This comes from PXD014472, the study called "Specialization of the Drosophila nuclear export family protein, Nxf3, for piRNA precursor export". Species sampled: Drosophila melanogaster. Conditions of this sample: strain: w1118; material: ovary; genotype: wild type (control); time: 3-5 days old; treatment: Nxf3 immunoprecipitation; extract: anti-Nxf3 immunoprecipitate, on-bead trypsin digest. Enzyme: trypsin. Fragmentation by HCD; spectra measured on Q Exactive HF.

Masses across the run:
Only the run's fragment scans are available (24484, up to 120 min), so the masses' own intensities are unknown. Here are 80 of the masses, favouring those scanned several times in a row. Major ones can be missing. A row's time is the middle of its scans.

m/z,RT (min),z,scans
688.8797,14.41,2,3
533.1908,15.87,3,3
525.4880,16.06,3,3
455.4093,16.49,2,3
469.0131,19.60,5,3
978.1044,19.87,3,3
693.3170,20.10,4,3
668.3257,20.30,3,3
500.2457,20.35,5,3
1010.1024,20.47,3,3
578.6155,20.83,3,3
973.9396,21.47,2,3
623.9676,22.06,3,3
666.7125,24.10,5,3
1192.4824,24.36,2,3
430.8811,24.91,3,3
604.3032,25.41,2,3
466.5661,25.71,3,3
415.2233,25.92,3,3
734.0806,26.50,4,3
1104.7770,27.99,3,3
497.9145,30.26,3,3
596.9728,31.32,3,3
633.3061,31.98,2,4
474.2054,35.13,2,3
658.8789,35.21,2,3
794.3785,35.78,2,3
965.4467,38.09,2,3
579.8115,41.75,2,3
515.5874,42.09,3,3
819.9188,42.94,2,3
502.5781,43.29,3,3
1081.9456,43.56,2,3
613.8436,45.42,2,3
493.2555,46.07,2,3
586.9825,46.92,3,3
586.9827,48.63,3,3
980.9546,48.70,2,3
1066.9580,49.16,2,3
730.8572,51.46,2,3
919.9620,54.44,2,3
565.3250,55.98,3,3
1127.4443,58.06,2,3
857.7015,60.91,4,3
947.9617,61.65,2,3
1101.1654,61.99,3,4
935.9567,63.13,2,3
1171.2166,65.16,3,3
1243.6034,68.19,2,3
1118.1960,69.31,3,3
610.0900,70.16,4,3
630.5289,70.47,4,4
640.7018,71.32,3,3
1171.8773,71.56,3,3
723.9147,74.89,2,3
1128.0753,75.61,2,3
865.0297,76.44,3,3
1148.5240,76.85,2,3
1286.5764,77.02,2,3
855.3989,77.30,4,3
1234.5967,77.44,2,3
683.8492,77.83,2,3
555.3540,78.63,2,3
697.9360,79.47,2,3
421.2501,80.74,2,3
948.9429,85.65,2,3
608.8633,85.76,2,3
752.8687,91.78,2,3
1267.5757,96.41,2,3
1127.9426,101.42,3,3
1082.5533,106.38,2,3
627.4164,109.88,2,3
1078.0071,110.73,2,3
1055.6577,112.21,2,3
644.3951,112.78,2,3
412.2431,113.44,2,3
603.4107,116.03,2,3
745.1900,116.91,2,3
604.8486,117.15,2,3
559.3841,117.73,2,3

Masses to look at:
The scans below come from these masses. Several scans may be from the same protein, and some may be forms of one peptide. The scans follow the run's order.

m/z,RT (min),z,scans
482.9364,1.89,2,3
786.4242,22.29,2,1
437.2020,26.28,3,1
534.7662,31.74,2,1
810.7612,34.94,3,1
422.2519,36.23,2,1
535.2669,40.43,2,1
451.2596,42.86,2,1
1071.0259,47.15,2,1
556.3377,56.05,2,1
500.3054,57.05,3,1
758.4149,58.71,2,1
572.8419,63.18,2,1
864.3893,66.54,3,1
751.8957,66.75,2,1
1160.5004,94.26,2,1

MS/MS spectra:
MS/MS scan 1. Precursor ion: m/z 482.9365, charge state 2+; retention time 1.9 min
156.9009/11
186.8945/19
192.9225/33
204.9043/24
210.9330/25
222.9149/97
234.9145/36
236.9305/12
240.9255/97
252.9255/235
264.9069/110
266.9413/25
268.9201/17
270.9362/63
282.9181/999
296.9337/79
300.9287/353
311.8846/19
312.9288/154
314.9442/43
Fragment matches: no ion series assigned
Best hit: unidentified

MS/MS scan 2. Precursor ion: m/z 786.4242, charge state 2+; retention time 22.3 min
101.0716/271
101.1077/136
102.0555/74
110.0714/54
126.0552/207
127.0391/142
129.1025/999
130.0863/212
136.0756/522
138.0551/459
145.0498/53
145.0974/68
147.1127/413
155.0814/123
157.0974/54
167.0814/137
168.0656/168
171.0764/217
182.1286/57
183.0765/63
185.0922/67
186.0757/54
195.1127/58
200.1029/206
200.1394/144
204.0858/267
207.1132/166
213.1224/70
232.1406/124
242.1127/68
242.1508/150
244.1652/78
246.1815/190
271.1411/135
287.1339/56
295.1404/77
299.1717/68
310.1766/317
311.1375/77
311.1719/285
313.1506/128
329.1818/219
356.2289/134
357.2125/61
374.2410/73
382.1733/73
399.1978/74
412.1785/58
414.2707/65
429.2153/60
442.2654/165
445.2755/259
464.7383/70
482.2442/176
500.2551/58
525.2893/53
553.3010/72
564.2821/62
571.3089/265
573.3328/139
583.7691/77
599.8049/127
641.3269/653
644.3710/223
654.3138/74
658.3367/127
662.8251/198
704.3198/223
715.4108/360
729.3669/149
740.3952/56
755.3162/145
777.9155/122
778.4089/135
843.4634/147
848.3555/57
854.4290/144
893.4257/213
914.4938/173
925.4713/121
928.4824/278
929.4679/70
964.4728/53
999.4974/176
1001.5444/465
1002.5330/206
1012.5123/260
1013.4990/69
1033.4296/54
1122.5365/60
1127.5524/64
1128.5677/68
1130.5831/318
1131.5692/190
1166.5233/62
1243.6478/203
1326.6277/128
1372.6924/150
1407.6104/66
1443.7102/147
Fragment matches: 147.1127 = y1, 246.1815 = y2, 374.2410 = y3, 445.2755 = y4, 573.3328 = y5, 644.3710 = y6, 715.4108 = y7, 843.4634 = y8, 914.4938 = y9, 1001.5444 = y10, 1130.5831 = y11, 1243.6478 = y12, 1372.6924 = y13, 200.1394 = b2, 329.1818 = b3, 442.2654 = b4, 571.3089 = b5, 658.3367 = b6, 729.3669 = b7, 429.2153 = b8^2, 928.4824 = b9, 464.7383 = b9^2, 999.4974 = b10, 500.2551 = b10^2, 1127.5524 = b11, 564.2821 = b11^2, 599.8049 = b12^2, 129.1025 = y1-H2O, 130.0863 = y1-NH3, 356.2289 = y3-H2O, 357.2125 = y3-NH3, 182.1286 = b2-H2O, 311.1719 = b3-H2O, 553.3010 = b5-H2O, 641.3269 = b6-NH3, 101.1077 = a1, 414.2707 = a4, 777.9155 = precursor-NH3^2, 200.1029 = internal-AQ, 271.1411 = internal-AQA, 287.1339 = internal-SAQ, 299.1717 = internal-AQV, 399.1978 = internal-QAAQ, 101.0716 = imm(Q), 102.0555 = imm(E)
Best hit: KAELESAQAAQAQVK, probability 99%

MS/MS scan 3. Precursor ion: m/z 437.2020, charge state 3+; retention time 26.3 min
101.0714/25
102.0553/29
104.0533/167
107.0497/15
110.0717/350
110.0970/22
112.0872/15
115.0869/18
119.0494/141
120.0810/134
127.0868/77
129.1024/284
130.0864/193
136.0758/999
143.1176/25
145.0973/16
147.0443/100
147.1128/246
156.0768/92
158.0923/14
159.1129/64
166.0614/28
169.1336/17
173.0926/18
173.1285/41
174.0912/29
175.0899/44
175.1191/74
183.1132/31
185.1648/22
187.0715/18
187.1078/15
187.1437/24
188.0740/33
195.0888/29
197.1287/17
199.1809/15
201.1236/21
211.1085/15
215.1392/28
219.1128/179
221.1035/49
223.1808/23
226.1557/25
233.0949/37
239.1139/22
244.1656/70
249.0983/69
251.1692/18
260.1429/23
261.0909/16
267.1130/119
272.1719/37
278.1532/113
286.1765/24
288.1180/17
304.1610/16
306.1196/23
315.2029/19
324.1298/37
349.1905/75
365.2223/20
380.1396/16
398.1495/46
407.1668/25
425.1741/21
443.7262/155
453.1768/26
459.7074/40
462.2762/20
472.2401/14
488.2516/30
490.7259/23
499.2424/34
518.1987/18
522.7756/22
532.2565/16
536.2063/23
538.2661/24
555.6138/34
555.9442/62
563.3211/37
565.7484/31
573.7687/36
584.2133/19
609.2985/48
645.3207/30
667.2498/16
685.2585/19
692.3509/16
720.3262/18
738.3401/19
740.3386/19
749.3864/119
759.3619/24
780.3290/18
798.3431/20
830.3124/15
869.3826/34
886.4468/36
Fragment matches: 147.1128 = y1, 278.1532 = y2, 349.1905 = y3, 462.2762 = y4, 563.3211 = y5, 749.3864 = y7, 886.4468 = y8, 443.7262 = y8^2, 573.7687 = y10^2, 129.1024 = y1-H2O, 130.0864 = y1-NH3, 260.1429 = y2-H2O, 499.2424 = y9-H2O^2, 830.3124 = b7-H2O, 267.1130 = a2, 187.0715 = internal-GE, 187.1437 = internal-TL-CO, 195.0888 = internal-HG, 197.1287 = internal-TL-H2O, 215.1392 = internal-TL, 233.0949 = internal-ME-CO, 261.0909 = internal-ME, 286.1765 = internal-TLA, 288.1180 = internal-GET, 306.1196 = internal-EHG-H2O, 324.1298 = internal-EHG, 380.1396 = internal-MEH-H2O, 398.1495 = internal-MEH, 102.0553 = imm(E), 104.0533 = imm(M), 110.0717 = imm(H), 136.0758 = imm(Y)
Best hit: YMEHGETLAMK, probability 99%

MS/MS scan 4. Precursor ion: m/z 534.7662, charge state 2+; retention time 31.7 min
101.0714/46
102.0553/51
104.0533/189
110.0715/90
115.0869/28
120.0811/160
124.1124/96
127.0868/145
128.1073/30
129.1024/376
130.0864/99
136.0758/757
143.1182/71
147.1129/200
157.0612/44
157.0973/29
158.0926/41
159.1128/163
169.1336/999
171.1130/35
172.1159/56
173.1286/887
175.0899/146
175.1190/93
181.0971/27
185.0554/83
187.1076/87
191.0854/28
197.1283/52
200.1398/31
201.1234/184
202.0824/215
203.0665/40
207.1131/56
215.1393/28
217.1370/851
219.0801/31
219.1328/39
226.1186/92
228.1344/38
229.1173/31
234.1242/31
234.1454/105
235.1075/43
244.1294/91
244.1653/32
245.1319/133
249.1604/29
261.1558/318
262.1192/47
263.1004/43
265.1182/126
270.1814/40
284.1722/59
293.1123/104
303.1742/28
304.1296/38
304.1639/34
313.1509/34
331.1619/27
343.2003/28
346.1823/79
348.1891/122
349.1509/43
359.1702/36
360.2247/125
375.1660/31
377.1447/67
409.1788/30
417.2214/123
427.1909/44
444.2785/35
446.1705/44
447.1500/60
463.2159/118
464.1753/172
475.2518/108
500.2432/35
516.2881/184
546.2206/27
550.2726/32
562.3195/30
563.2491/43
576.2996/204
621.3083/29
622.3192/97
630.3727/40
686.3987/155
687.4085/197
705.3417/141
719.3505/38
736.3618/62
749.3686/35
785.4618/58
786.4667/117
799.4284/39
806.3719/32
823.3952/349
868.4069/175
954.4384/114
Fragment matches: 147.1129 = y1, 234.1454 = y2, 348.1891 = y3, 463.2159 = y4, 576.2996 = y5, 705.3417 = y6, 868.4069 = y7, 201.1234 = b2, 129.1024 = y1-H2O, 130.0864 = y1-NH3, 331.1619 = y3-NH3, 173.1286 = a2, 102.0553 = imm(E), 136.0758 = imm(Y)
Best hit: SLYELDNSK, probability 99%
Probable co-eluting peptide: IMSNFDVNK/2 at m/z 534.26, with 245.1319 = b2, 261.1558 = y2, 360.2247 = y3, 475.2518 = y4, 622.3192 = y5, 736.3618 = y6, 823.3952 = y7, 954.4384 = y8

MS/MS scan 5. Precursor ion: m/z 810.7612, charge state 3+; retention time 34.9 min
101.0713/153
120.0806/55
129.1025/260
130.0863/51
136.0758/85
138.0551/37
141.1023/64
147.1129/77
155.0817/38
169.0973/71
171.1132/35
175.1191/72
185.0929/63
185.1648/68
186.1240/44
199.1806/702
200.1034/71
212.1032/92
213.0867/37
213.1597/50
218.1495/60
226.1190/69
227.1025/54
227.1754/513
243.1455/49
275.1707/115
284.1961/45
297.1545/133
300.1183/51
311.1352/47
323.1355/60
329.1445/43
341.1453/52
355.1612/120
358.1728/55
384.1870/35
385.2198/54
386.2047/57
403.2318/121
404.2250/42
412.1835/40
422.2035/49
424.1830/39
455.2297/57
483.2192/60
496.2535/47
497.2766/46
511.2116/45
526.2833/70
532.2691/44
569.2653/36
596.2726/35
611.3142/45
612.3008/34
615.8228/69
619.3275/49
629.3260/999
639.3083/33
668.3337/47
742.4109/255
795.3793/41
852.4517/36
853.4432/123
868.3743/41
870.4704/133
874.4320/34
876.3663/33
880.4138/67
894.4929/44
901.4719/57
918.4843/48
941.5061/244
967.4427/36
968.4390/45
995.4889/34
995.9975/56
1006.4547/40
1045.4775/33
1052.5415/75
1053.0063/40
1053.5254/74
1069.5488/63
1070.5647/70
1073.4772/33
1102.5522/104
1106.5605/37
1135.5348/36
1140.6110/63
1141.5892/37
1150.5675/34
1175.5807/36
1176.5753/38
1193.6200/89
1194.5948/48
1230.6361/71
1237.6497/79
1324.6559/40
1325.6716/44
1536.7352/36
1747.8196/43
Fragment matches: 147.1129 = y1, 218.1495 = y2, 275.1707 = y3, 403.2318 = y4, 532.2691 = y5, 629.3260 = y6, 742.4109 = y7, 870.4704 = y8, 941.5061 = y9, 1069.5488 = y10, 1140.6110 = y11, 1237.6497 = y12, 619.3275 = y12^2, 1536.7352 = y15, 874.4320 = y17^2, 995.4889 = y19^2, 1053.0063 = y20^2, 1102.5522 = y21^2, 227.1754 = b2, 894.4929 = b8, 1193.6200 = b11, 901.4719 = b17^2, 129.1025 = y1-H2O, 130.0863 = y1-NH3, 385.2198 = y4-H2O, 386.2047 = y4-NH3, 611.3142 = y6-H2O, 612.3008 = y6-NH3, 852.4517 = y8-H2O, 853.4432 = y8-NH3, 1052.5415 = y10-NH3, 526.2833 = y10-H2O^2, 1150.5675 = y22-NH3^2, 1176.5753 = b11-NH3, 199.1806 = a2, 141.1023 = internal-PA-CO, 169.0973 = internal-PA, 185.0929 = internal-SP, 185.1648 = internal-LV-CO, 200.1034 = internal-AQ, 212.1032 = internal-PN, 213.0867 = internal-PD, 213.1597 = internal-LV, 227.1025 = internal-PE, 243.1455 = internal-NK, 297.1545 = internal-PAQ, 300.1183 = internal-PDS, 329.1445 = internal-VDN, 355.1612 = internal-PEQ, 358.1728 = internal-DNK, 384.1870 = internal-SPAQ, 412.1835 = internal-PEQG, 424.1830 = internal-PNPD, 483.2192 = internal-PEQGA, 496.2535 = internal-PAQAQ, 511.2116 = internal-PNPDS, 101.0713 = imm(Q), 995.9975 = y19^2+i
Best hit: ILVDNKPNPDSPAQAQLPEQGAK, probability 99%

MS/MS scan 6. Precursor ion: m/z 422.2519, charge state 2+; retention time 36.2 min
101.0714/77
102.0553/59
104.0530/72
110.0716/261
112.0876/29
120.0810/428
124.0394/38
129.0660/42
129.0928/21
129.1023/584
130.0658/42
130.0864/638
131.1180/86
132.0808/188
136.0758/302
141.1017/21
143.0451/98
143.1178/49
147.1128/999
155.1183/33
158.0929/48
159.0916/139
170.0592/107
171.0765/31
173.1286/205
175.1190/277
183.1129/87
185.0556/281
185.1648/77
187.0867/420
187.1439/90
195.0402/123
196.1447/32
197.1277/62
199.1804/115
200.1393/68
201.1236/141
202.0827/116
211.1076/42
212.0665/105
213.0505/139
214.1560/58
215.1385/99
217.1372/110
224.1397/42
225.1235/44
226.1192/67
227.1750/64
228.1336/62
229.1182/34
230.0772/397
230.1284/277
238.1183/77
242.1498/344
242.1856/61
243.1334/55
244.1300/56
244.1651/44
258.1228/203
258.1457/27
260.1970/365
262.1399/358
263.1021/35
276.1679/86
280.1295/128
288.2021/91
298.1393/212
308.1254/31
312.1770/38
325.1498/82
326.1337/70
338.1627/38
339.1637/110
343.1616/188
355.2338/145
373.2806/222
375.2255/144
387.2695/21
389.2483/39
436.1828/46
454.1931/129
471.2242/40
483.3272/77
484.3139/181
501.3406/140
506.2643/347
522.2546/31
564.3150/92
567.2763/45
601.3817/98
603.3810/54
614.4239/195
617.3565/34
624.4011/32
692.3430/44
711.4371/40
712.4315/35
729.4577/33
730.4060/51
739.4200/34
Fragment matches: 147.1128 = y1, 260.1970 = y2, 373.2806 = y3, 501.3406 = y4, 614.4239 = y5, 230.0772 = b2, 343.1616 = b3, 471.2242 = b4, 129.1023 = y1-H2O, 130.0864 = y1-NH3, 242.1856 = y2-H2O, 483.3272 = y4-H2O, 484.3139 = y4-NH3, 711.4371 = y6-NH3, 212.0665 = b2-H2O, 213.0505 = b2-NH3, 325.1498 = b3-H2O, 326.1337 = b3-NH3, 454.1931 = b4-NH3, 567.2763 = b5-NH3, 202.0827 = a2, 355.2338 = internal-LQI, 101.0714 = imm(Q)
Best hit: DNLQILK, probability 99%

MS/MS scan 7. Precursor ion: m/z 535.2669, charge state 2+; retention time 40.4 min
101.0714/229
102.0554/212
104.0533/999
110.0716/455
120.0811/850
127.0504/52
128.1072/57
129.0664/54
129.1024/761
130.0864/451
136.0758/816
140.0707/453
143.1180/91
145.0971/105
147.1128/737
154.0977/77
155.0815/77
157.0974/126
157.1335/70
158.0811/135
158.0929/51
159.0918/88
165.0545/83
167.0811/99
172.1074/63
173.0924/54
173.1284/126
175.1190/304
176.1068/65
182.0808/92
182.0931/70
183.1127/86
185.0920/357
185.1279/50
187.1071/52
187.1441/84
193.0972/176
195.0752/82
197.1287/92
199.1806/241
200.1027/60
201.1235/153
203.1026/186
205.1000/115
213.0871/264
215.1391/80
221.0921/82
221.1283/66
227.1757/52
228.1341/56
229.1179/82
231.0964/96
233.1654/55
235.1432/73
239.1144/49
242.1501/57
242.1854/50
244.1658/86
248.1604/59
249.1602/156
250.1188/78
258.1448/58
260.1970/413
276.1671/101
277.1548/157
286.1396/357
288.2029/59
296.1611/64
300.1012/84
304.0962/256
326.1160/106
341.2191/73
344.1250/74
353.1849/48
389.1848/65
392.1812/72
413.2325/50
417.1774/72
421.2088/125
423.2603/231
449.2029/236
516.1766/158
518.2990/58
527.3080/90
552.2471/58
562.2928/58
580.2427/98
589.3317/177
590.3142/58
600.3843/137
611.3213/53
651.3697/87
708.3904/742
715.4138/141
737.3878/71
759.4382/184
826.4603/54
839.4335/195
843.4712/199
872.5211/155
Fragment matches: 147.1128 = y1, 260.1970 = y2, 423.2603 = y3, 651.3697 = y5, 708.3904 = y6, 839.4335 = y7, 231.0964 = b2, 129.1024 = y1-H2O, 130.0864 = y1-NH3, 242.1854 = y2-H2O, 213.0871 = b2-H2O, 344.1250 = b3-H2O, 516.1766 = b5-H2O, 102.0554 = a1, 203.1026 = a2, 286.1396 = internal-GDL, 304.0962 = internal-MGD, 392.1812 = internal-DLY, 417.1774 = internal-MGDL, 449.2029 = internal-GDLY, 104.0533 = imm(M), 136.0758 = imm(Y)
Best hit: ETMGDLYIK, probability 99%

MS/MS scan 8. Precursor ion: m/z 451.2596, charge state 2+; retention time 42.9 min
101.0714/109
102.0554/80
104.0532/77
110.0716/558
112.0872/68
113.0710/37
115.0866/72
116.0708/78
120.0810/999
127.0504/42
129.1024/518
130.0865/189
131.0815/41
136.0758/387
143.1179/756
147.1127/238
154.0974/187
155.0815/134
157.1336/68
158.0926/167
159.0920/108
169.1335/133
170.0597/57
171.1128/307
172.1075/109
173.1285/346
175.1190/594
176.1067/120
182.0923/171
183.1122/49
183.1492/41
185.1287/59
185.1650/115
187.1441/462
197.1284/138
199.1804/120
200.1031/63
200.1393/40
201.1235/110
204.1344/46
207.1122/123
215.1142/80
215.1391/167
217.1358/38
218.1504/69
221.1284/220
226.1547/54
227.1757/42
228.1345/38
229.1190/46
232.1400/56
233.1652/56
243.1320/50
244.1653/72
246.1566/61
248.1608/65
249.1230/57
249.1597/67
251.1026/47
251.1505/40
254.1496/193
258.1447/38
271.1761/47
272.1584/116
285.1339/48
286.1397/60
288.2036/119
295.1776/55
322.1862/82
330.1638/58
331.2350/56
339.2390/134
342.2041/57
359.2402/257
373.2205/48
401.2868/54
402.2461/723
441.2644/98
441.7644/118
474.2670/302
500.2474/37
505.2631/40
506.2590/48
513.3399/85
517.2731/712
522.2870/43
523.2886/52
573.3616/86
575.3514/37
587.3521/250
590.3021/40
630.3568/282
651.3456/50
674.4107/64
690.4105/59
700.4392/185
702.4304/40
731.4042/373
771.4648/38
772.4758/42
Fragment matches: 175.1190 = y1, 232.1400 = y2, 402.2461 = y4, 517.2731 = y5, 630.3568 = y6, 731.4042 = y7, 171.1128 = b2, 272.1584 = b3, 158.0926 = y1-NH3, 215.1142 = y2-NH3, 500.2474 = y5-NH3, 254.1496 = b3-H2O, 143.1179 = a2, 244.1653 = a3, 228.1345 = internal-GLG, 286.1397 = internal-LN[Deamidated]G, 330.1638 = internal-TLN[Deamidated], 112.0872 = imm(R-NH3)
Best hit: GLTLN[Deamidated]GLGR, probability 99%

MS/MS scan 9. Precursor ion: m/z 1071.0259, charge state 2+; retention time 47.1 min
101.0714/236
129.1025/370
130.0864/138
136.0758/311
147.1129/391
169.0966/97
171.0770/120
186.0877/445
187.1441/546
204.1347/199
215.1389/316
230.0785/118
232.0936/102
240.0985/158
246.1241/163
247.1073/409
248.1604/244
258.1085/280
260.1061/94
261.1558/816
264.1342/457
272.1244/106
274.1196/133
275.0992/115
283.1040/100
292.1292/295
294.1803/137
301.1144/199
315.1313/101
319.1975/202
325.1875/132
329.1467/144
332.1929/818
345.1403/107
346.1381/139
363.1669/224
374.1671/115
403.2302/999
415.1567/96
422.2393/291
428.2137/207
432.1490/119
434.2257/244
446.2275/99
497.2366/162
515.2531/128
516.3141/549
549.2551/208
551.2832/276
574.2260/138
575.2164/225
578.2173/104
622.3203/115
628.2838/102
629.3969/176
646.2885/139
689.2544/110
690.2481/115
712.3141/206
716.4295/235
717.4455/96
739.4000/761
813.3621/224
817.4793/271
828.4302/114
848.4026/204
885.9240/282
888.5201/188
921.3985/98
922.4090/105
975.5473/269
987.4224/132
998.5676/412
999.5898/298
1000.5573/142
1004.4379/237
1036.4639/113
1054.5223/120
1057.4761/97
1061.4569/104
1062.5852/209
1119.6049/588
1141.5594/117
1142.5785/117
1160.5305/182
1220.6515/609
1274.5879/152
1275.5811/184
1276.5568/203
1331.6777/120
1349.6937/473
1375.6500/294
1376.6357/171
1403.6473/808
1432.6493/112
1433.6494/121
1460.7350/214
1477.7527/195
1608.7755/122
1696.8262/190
Fragment matches: 147.1129 = y1, 204.1347 = y2, 261.1558 = y3, 332.1929 = y4, 403.2302 = y5, 516.3141 = y6, 629.3969 = y7, 716.4295 = y8, 817.4793 = y9, 888.5201 = y10, 975.5473 = y11, 1062.5852 = y12, 1119.6049 = y13, 1220.6515 = y14, 1349.6937 = y15, 1477.7527 = y16, 1608.7755 = y17, 215.1389 = b2, 446.2275 = b5, 921.3985 = b9, 129.1025 = y1-H2O, 130.0864 = y1-NH3, 1331.6777 = y15-H2O, 1460.7350 = y16-NH3, 428.2137 = b5-H2O, 646.2885 = b7-H2O, 1004.4379 = b10-H2O, 1061.4569 = b11-H2O, 187.1441 = a2, 186.0877 = internal-AGG, 232.0936 = internal-SGS, 240.0985 = internal-QE-H2O, 258.1085 = internal-QE, 260.1061 = internal-MQ, 101.0714 = imm(Q), 922.4090 = b9+i
Best hit: TLSGSSMQETGSSATSLLAAGGK, probability 99%

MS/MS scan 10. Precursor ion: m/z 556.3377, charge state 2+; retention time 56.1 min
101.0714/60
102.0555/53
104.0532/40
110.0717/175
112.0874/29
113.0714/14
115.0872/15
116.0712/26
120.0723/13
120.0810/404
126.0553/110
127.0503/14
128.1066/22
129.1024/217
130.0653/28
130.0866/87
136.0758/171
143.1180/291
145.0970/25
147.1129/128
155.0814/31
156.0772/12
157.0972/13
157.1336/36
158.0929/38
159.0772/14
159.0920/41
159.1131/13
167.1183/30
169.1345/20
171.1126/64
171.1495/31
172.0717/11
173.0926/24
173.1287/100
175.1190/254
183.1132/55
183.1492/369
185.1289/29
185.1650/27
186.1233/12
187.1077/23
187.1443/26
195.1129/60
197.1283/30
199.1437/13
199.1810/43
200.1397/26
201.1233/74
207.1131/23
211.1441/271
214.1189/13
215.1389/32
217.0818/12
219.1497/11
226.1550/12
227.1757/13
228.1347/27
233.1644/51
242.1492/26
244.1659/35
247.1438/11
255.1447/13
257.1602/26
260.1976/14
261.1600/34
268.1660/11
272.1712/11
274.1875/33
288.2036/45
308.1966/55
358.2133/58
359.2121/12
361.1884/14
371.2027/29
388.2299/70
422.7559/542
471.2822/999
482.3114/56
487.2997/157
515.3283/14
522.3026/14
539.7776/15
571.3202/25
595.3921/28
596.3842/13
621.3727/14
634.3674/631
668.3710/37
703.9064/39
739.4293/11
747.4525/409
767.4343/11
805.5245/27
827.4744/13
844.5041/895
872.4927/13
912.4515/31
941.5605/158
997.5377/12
Fragment matches: 175.1190 = y1, 274.1875 = y2, 388.2299 = y3, 487.2997 = y4, 634.3674 = y5, 747.4525 = y6, 844.5041 = y7, 422.7559 = y7^2, 941.5605 = y8, 471.2822 = y8^2, 171.1126 = b2, 268.1660 = b3, 158.0929 = y1-NH3, 257.1602 = y2-NH3, 371.2027 = y3-NH3, 827.4744 = y7-NH3, 143.1180 = a2, 167.1183 = internal-PP-CO, 183.1492 = internal-IP-CO, 186.1233 = internal-VN-CO, 195.1129 = internal-PP, 211.1441 = internal-IP, 214.1189 = internal-VN, 219.1497 = internal-FV-CO, 233.1644 = internal-LF-CO, 247.1438 = internal-FV, 261.1600 = internal-LF, 308.1966 = internal-IPP, 358.2133 = internal-PLF, 361.1884 = internal-FVN, 571.3202 = internal-PLFVN, 112.0874 = imm(R-NH3), 120.0810 = imm(F)
Best hit: GIPPLFVNVR, probability 99%

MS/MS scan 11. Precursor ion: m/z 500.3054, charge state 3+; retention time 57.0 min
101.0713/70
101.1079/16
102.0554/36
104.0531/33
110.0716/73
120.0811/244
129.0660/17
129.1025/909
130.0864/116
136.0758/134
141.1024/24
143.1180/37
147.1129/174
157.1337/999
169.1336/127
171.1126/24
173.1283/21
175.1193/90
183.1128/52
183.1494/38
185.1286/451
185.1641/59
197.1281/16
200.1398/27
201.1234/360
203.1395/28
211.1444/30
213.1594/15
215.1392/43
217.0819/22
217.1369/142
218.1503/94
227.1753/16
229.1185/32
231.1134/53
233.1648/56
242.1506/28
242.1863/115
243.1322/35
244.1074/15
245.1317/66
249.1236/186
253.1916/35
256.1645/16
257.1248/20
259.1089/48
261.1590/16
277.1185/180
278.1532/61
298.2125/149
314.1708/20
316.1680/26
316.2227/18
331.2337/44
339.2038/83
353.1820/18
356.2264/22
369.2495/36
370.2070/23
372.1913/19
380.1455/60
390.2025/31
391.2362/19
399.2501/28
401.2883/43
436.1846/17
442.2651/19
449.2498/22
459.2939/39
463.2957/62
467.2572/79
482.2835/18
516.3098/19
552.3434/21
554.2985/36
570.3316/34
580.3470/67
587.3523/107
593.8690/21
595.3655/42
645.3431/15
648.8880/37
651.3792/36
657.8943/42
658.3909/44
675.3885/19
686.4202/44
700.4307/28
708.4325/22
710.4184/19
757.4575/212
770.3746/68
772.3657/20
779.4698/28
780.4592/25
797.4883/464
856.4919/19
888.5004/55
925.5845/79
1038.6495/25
Fragment matches: 147.1129 = y1, 218.1503 = y2, 331.2337 = y3, 459.2939 = y4, 587.3523 = y5, 700.4307 = y6, 797.4883 = y7, 399.2501 = y7^2, 925.5845 = y8, 463.2957 = y8^2, 657.8943 = y11^2, 185.1286 = b2, 314.1708 = b3, 129.1025 = y1-H2O, 130.0864 = y1-NH3, 200.1398 = y2-H2O, 201.1234 = y2-NH3, 442.2651 = y4-NH3, 780.4592 = y7-NH3, 648.8880 = y11-H2O^2, 391.2362 = b7-H2O^2, 157.1337 = a2, 183.1494 = internal-PL-CO, 211.1444 = internal-PL, 215.1392 = internal-IE-CO, 233.1648 = internal-FL-CO, 242.1506 = internal-LQ, 242.1863 = internal-LK, 243.1322 = internal-IE, 249.1236 = internal-EF-CO, 257.1248 = internal-QQ, 259.1089 = internal-EF-H2O, 261.1590 = internal-FL, 277.1185 = internal-EF, 339.2038 = internal-PLQ, 370.2070 = internal-LQQ, 372.1913 = internal-IEF-H2O, 390.2025 = internal-IEF, 580.3470 = internal-PLQQL, 651.3792 = internal-PLQQLA, 101.0713 = imm(Q), 101.1079 = imm(K), 102.0554 = imm(E), 120.0811 = imm(F), 658.3909 = y11^2+i
Best hit: AIEFLKPLQQLAK, probability 99%
Probable co-eluting peptide: IMAVADLLR/2 at m/z 501.29, with 175.1193 = y1, 245.1317 = b2, 316.1680 = b3, 401.2883 = y3, 686.4202 = y6, 757.4575 = y7, 888.5004 = y8

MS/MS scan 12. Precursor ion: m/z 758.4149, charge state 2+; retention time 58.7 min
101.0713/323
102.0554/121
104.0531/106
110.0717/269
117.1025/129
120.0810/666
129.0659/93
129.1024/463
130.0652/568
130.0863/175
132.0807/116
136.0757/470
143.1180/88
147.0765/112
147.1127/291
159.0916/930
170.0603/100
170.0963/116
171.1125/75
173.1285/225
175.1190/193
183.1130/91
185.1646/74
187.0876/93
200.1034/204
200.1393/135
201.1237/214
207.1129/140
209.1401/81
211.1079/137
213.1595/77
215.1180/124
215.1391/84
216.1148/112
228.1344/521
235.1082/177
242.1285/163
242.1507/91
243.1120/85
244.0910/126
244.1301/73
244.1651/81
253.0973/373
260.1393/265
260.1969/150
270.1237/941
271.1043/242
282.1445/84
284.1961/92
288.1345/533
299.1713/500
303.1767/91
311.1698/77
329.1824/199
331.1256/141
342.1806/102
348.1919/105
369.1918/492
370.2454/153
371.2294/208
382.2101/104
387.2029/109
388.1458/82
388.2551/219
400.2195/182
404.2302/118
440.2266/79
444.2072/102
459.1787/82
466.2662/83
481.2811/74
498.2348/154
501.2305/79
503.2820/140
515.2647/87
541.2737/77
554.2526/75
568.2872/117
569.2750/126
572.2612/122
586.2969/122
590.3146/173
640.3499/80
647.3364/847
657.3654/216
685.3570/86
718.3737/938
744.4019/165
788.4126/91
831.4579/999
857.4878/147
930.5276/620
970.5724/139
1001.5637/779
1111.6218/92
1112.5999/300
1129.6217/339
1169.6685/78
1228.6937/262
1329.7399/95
Fragment matches: 147.1127 = y1, 260.1969 = y2, 388.2551 = y3, 503.2820 = y4, 590.3146 = y5, 647.3364 = y6, 718.3737 = y7, 831.4579 = y8, 930.5276 = y9, 1001.5637 = y10, 1129.6217 = y11, 1228.6937 = y12, 1329.7399 = y13, 288.1345 = b2, 387.2029 = b3, 515.2647 = b4, 586.2969 = b5, 129.1024 = y1-H2O, 130.0863 = y1-NH3, 370.2454 = y3-H2O, 371.2294 = y3-NH3, 1112.5999 = y11-NH3, 270.1237 = b2-H2O, 369.1918 = b3-H2O, 498.2348 = b4-NH3, 568.2872 = b5-H2O, 569.2750 = b5-NH3, 260.1393 = a2, 129.0659 = internal-AG, 143.1180 = internal-AV-CO, 171.1125 = internal-AV, 173.1285 = internal-TV-CO, 183.1130 = internal-TV-H2O, 185.1646 = internal-VL-CO, 200.1034 = internal-QA, 200.1393 = internal-VQ-CO, 201.1237 = internal-TV, 213.1595 = internal-VL, 228.1344 = internal-VQ, 242.1507 = internal-QL, 244.0910 = internal-DQ, 284.1961 = internal-AVL, 299.1713 = internal-VQA, 311.1698 = internal-TVQ-H2O, 329.1824 = internal-TVQ, 331.1256 = internal-SDQ, 388.1458 = internal-GSDQ, 400.2195 = internal-TVQA, 444.2072 = internal-SDQL, 101.0713 = imm(Q), 159.0916 = imm(W)
Best hit: WTVQAVLAGSDQLK, probability 99%

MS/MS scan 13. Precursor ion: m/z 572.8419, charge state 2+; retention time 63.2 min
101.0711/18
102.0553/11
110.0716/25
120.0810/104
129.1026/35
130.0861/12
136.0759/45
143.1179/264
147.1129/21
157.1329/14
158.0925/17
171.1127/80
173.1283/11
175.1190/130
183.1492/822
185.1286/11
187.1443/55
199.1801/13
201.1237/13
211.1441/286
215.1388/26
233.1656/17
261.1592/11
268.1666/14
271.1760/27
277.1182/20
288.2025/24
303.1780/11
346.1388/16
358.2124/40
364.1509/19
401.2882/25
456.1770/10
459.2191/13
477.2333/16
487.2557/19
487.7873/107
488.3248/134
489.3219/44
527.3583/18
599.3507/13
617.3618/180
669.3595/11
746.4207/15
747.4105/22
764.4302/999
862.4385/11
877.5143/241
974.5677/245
Fragment matches: 175.1190 = y1, 288.2025 = y2, 401.2882 = y3, 617.3618 = y5, 764.4302 = y6, 877.5143 = y7, 974.5677 = y8, 487.7873 = y8^2, 171.1127 = b2, 268.1666 = b3, 158.0925 = y1-NH3, 271.1760 = y2-NH3, 599.3507 = y5-H2O, 746.4207 = y6-H2O, 747.4105 = y6-NH3, 143.1179 = a2, 173.1283 = internal-SL-CO, 183.1492 = internal-PI-CO, 201.1237 = internal-SL, 211.1441 = internal-PI, 233.1656 = internal-IF-CO, 261.1592 = internal-IF, 277.1182 = internal-FE, 346.1388 = internal-FES-H2O, 358.2124 = internal-PIF, 364.1509 = internal-FES, 477.2333 = internal-IFES, 487.2557 = internal-PIFE, 102.0553 = imm(E), 120.0810 = imm(F)
Best hit: AVPIFESLIR, probability 99%

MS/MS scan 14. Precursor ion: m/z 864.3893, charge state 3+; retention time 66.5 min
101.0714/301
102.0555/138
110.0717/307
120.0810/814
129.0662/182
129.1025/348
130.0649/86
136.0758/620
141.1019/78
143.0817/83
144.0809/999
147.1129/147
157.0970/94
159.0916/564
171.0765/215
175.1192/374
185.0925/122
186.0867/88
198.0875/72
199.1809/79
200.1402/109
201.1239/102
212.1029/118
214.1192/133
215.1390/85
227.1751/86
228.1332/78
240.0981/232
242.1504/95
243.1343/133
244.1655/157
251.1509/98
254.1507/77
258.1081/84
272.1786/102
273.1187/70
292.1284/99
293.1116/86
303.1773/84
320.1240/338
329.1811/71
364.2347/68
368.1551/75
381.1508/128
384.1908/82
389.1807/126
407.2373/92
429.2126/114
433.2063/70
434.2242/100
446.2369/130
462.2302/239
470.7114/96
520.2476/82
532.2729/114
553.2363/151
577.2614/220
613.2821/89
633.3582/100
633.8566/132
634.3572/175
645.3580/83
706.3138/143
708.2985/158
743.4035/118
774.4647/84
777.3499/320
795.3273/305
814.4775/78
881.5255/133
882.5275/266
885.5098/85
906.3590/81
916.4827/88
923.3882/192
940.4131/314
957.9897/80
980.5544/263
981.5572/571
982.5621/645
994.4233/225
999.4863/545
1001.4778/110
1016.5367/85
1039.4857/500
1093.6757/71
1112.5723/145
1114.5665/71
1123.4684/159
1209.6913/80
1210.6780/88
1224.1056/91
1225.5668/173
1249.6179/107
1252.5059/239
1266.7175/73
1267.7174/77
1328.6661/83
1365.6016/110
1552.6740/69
Fragment matches: 175.1192 = y1, 462.2302 = y4, 708.2985 = y6, 795.3273 = y7, 923.3882 = y8, 994.4233 = y9, 1123.4684 = y10, 1252.5059 = y11, 1365.6016 = y12, 381.1508 = b4, 706.3138 = b7, 777.3499 = b8, 389.1807 = b8^2, 940.4131 = b9, 470.7114 = b9^2, 1039.4857 = b10, 520.2476 = b10^2, 1225.5668 = b11, 613.2821 = b11^2, 273.1187 = y2-NH3, 906.3590 = y8-NH3, 553.2363 = y10-H2O^2, 429.2126 = internal-WLE, 101.0714 = imm(Q), 102.0555 = imm(E), 110.0717 = imm(H), 136.0758 = imm(Y), 159.0916 = imm(W)
Best hit: HAGDPVEAYVWLEEAQSMDTADR via the M+1 peak, probability 99%

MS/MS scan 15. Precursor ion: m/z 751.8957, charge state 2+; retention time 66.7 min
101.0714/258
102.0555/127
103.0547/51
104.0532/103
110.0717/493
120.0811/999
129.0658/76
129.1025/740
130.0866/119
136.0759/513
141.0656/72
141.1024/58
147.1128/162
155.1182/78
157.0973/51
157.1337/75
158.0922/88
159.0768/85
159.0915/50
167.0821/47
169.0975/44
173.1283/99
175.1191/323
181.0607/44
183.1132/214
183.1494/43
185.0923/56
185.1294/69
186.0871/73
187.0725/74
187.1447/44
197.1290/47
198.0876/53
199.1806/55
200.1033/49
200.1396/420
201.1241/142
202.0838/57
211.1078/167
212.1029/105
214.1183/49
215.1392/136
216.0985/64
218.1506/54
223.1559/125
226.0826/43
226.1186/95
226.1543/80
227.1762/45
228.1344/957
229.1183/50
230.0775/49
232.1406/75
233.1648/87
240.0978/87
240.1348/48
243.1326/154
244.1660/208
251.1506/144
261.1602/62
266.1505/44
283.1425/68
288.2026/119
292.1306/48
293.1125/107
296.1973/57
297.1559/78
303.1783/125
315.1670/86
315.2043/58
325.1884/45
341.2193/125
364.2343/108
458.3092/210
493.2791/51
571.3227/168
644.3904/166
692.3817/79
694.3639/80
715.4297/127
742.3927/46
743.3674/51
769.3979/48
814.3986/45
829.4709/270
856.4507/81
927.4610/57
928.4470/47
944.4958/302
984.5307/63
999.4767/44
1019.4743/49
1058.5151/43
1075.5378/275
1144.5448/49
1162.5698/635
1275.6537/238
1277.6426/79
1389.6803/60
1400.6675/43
Fragment matches: 175.1191 = y1, 288.2026 = y2, 458.3092 = y4, 644.3904 = y5, 715.4297 = y6, 829.4709 = y7, 944.4958 = y8, 1075.5378 = y9, 1162.5698 = y10, 1275.6537 = y11, 228.1344 = b2, 341.2193 = b3, 158.0922 = y1-NH3, 1058.5151 = y9-NH3, 211.1078 = b2-NH3, 200.1396 = a2, 297.1559 = internal-NLS-H2O, 315.1670 = internal-NLS, 104.0532 = imm(M), 159.0915 = imm(W)
Best hit: INLSMDNAWGILR, probability 99%

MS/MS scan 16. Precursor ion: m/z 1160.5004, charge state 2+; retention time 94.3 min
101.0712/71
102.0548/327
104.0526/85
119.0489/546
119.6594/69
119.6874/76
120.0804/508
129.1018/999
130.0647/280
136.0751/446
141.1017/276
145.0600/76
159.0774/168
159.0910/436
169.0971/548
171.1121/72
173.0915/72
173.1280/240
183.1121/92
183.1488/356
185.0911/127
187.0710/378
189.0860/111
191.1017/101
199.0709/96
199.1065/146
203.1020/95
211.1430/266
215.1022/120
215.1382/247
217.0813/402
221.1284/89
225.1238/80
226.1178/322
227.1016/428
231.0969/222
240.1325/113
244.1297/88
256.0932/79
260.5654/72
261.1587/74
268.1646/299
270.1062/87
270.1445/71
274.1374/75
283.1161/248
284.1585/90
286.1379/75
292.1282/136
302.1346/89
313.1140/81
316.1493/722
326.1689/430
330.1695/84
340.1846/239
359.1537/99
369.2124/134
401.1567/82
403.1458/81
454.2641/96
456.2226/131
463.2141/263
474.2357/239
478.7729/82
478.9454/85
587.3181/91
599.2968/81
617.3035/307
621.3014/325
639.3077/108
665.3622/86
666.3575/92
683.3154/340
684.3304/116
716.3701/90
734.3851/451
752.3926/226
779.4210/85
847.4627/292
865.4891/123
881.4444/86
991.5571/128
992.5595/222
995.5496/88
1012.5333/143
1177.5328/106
Fragment matches: no ion series assigned
Best hit: no reliable match

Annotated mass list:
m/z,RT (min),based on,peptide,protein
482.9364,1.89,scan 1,unassigned,-
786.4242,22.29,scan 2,KAELESAQAAQAQVK,Naa15-16
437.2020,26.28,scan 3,YMEHGETLAMK,Naa15-16
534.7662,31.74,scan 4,SLYELDNSK,Naa15-16
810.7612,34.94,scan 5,ILVDNKPNPDSPAQAQLPEQGAK,Ptcd3
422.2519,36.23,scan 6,DNLQILK,Naa15-16
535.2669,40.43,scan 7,ETMGDLYIK,Naa15-16
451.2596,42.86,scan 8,GLTLN[Deamidated]GLGR,Naa15-16
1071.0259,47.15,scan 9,TLSGSSMQETGSSATSLLAAGGK,Tango5
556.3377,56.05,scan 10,GIPPLFVNVR,Naa15-16
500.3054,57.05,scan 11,AIEFLKPLQQLAK,Naa15-16
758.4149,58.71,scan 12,WTVQAVLAGSDQLK,eIF3d1
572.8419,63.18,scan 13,AVPIFESLIR,Naa15-16
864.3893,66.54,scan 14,HAGDPVEAYVWLEEAQSMDTADR via the M+1 peak,Naa15-16
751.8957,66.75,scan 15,INLSMDNAWGILR,eIF3d1
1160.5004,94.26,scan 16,unassigned,-

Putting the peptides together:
- Scans 2, 3, 4, 6, 7, 8, 10, 11, 13 and 14: 10 peptides of N(Alpha)-acetyltransferase 15/16, isoform A (Naa15-16, Q9VWI2). These scans cover residues 43-62, 113-119, 228-236, 243-252, 321-330, 423-445, 608-622, 662-674 and 778-786 of its 890 residues.
- Scans 12 and 15: 2 peptides of Eukaryotic translation initiation factor 3 subunit D-1 (eIF3d1, Q9VCK0). These scans cover residues 442-455 and 487-499 of its 560 residues.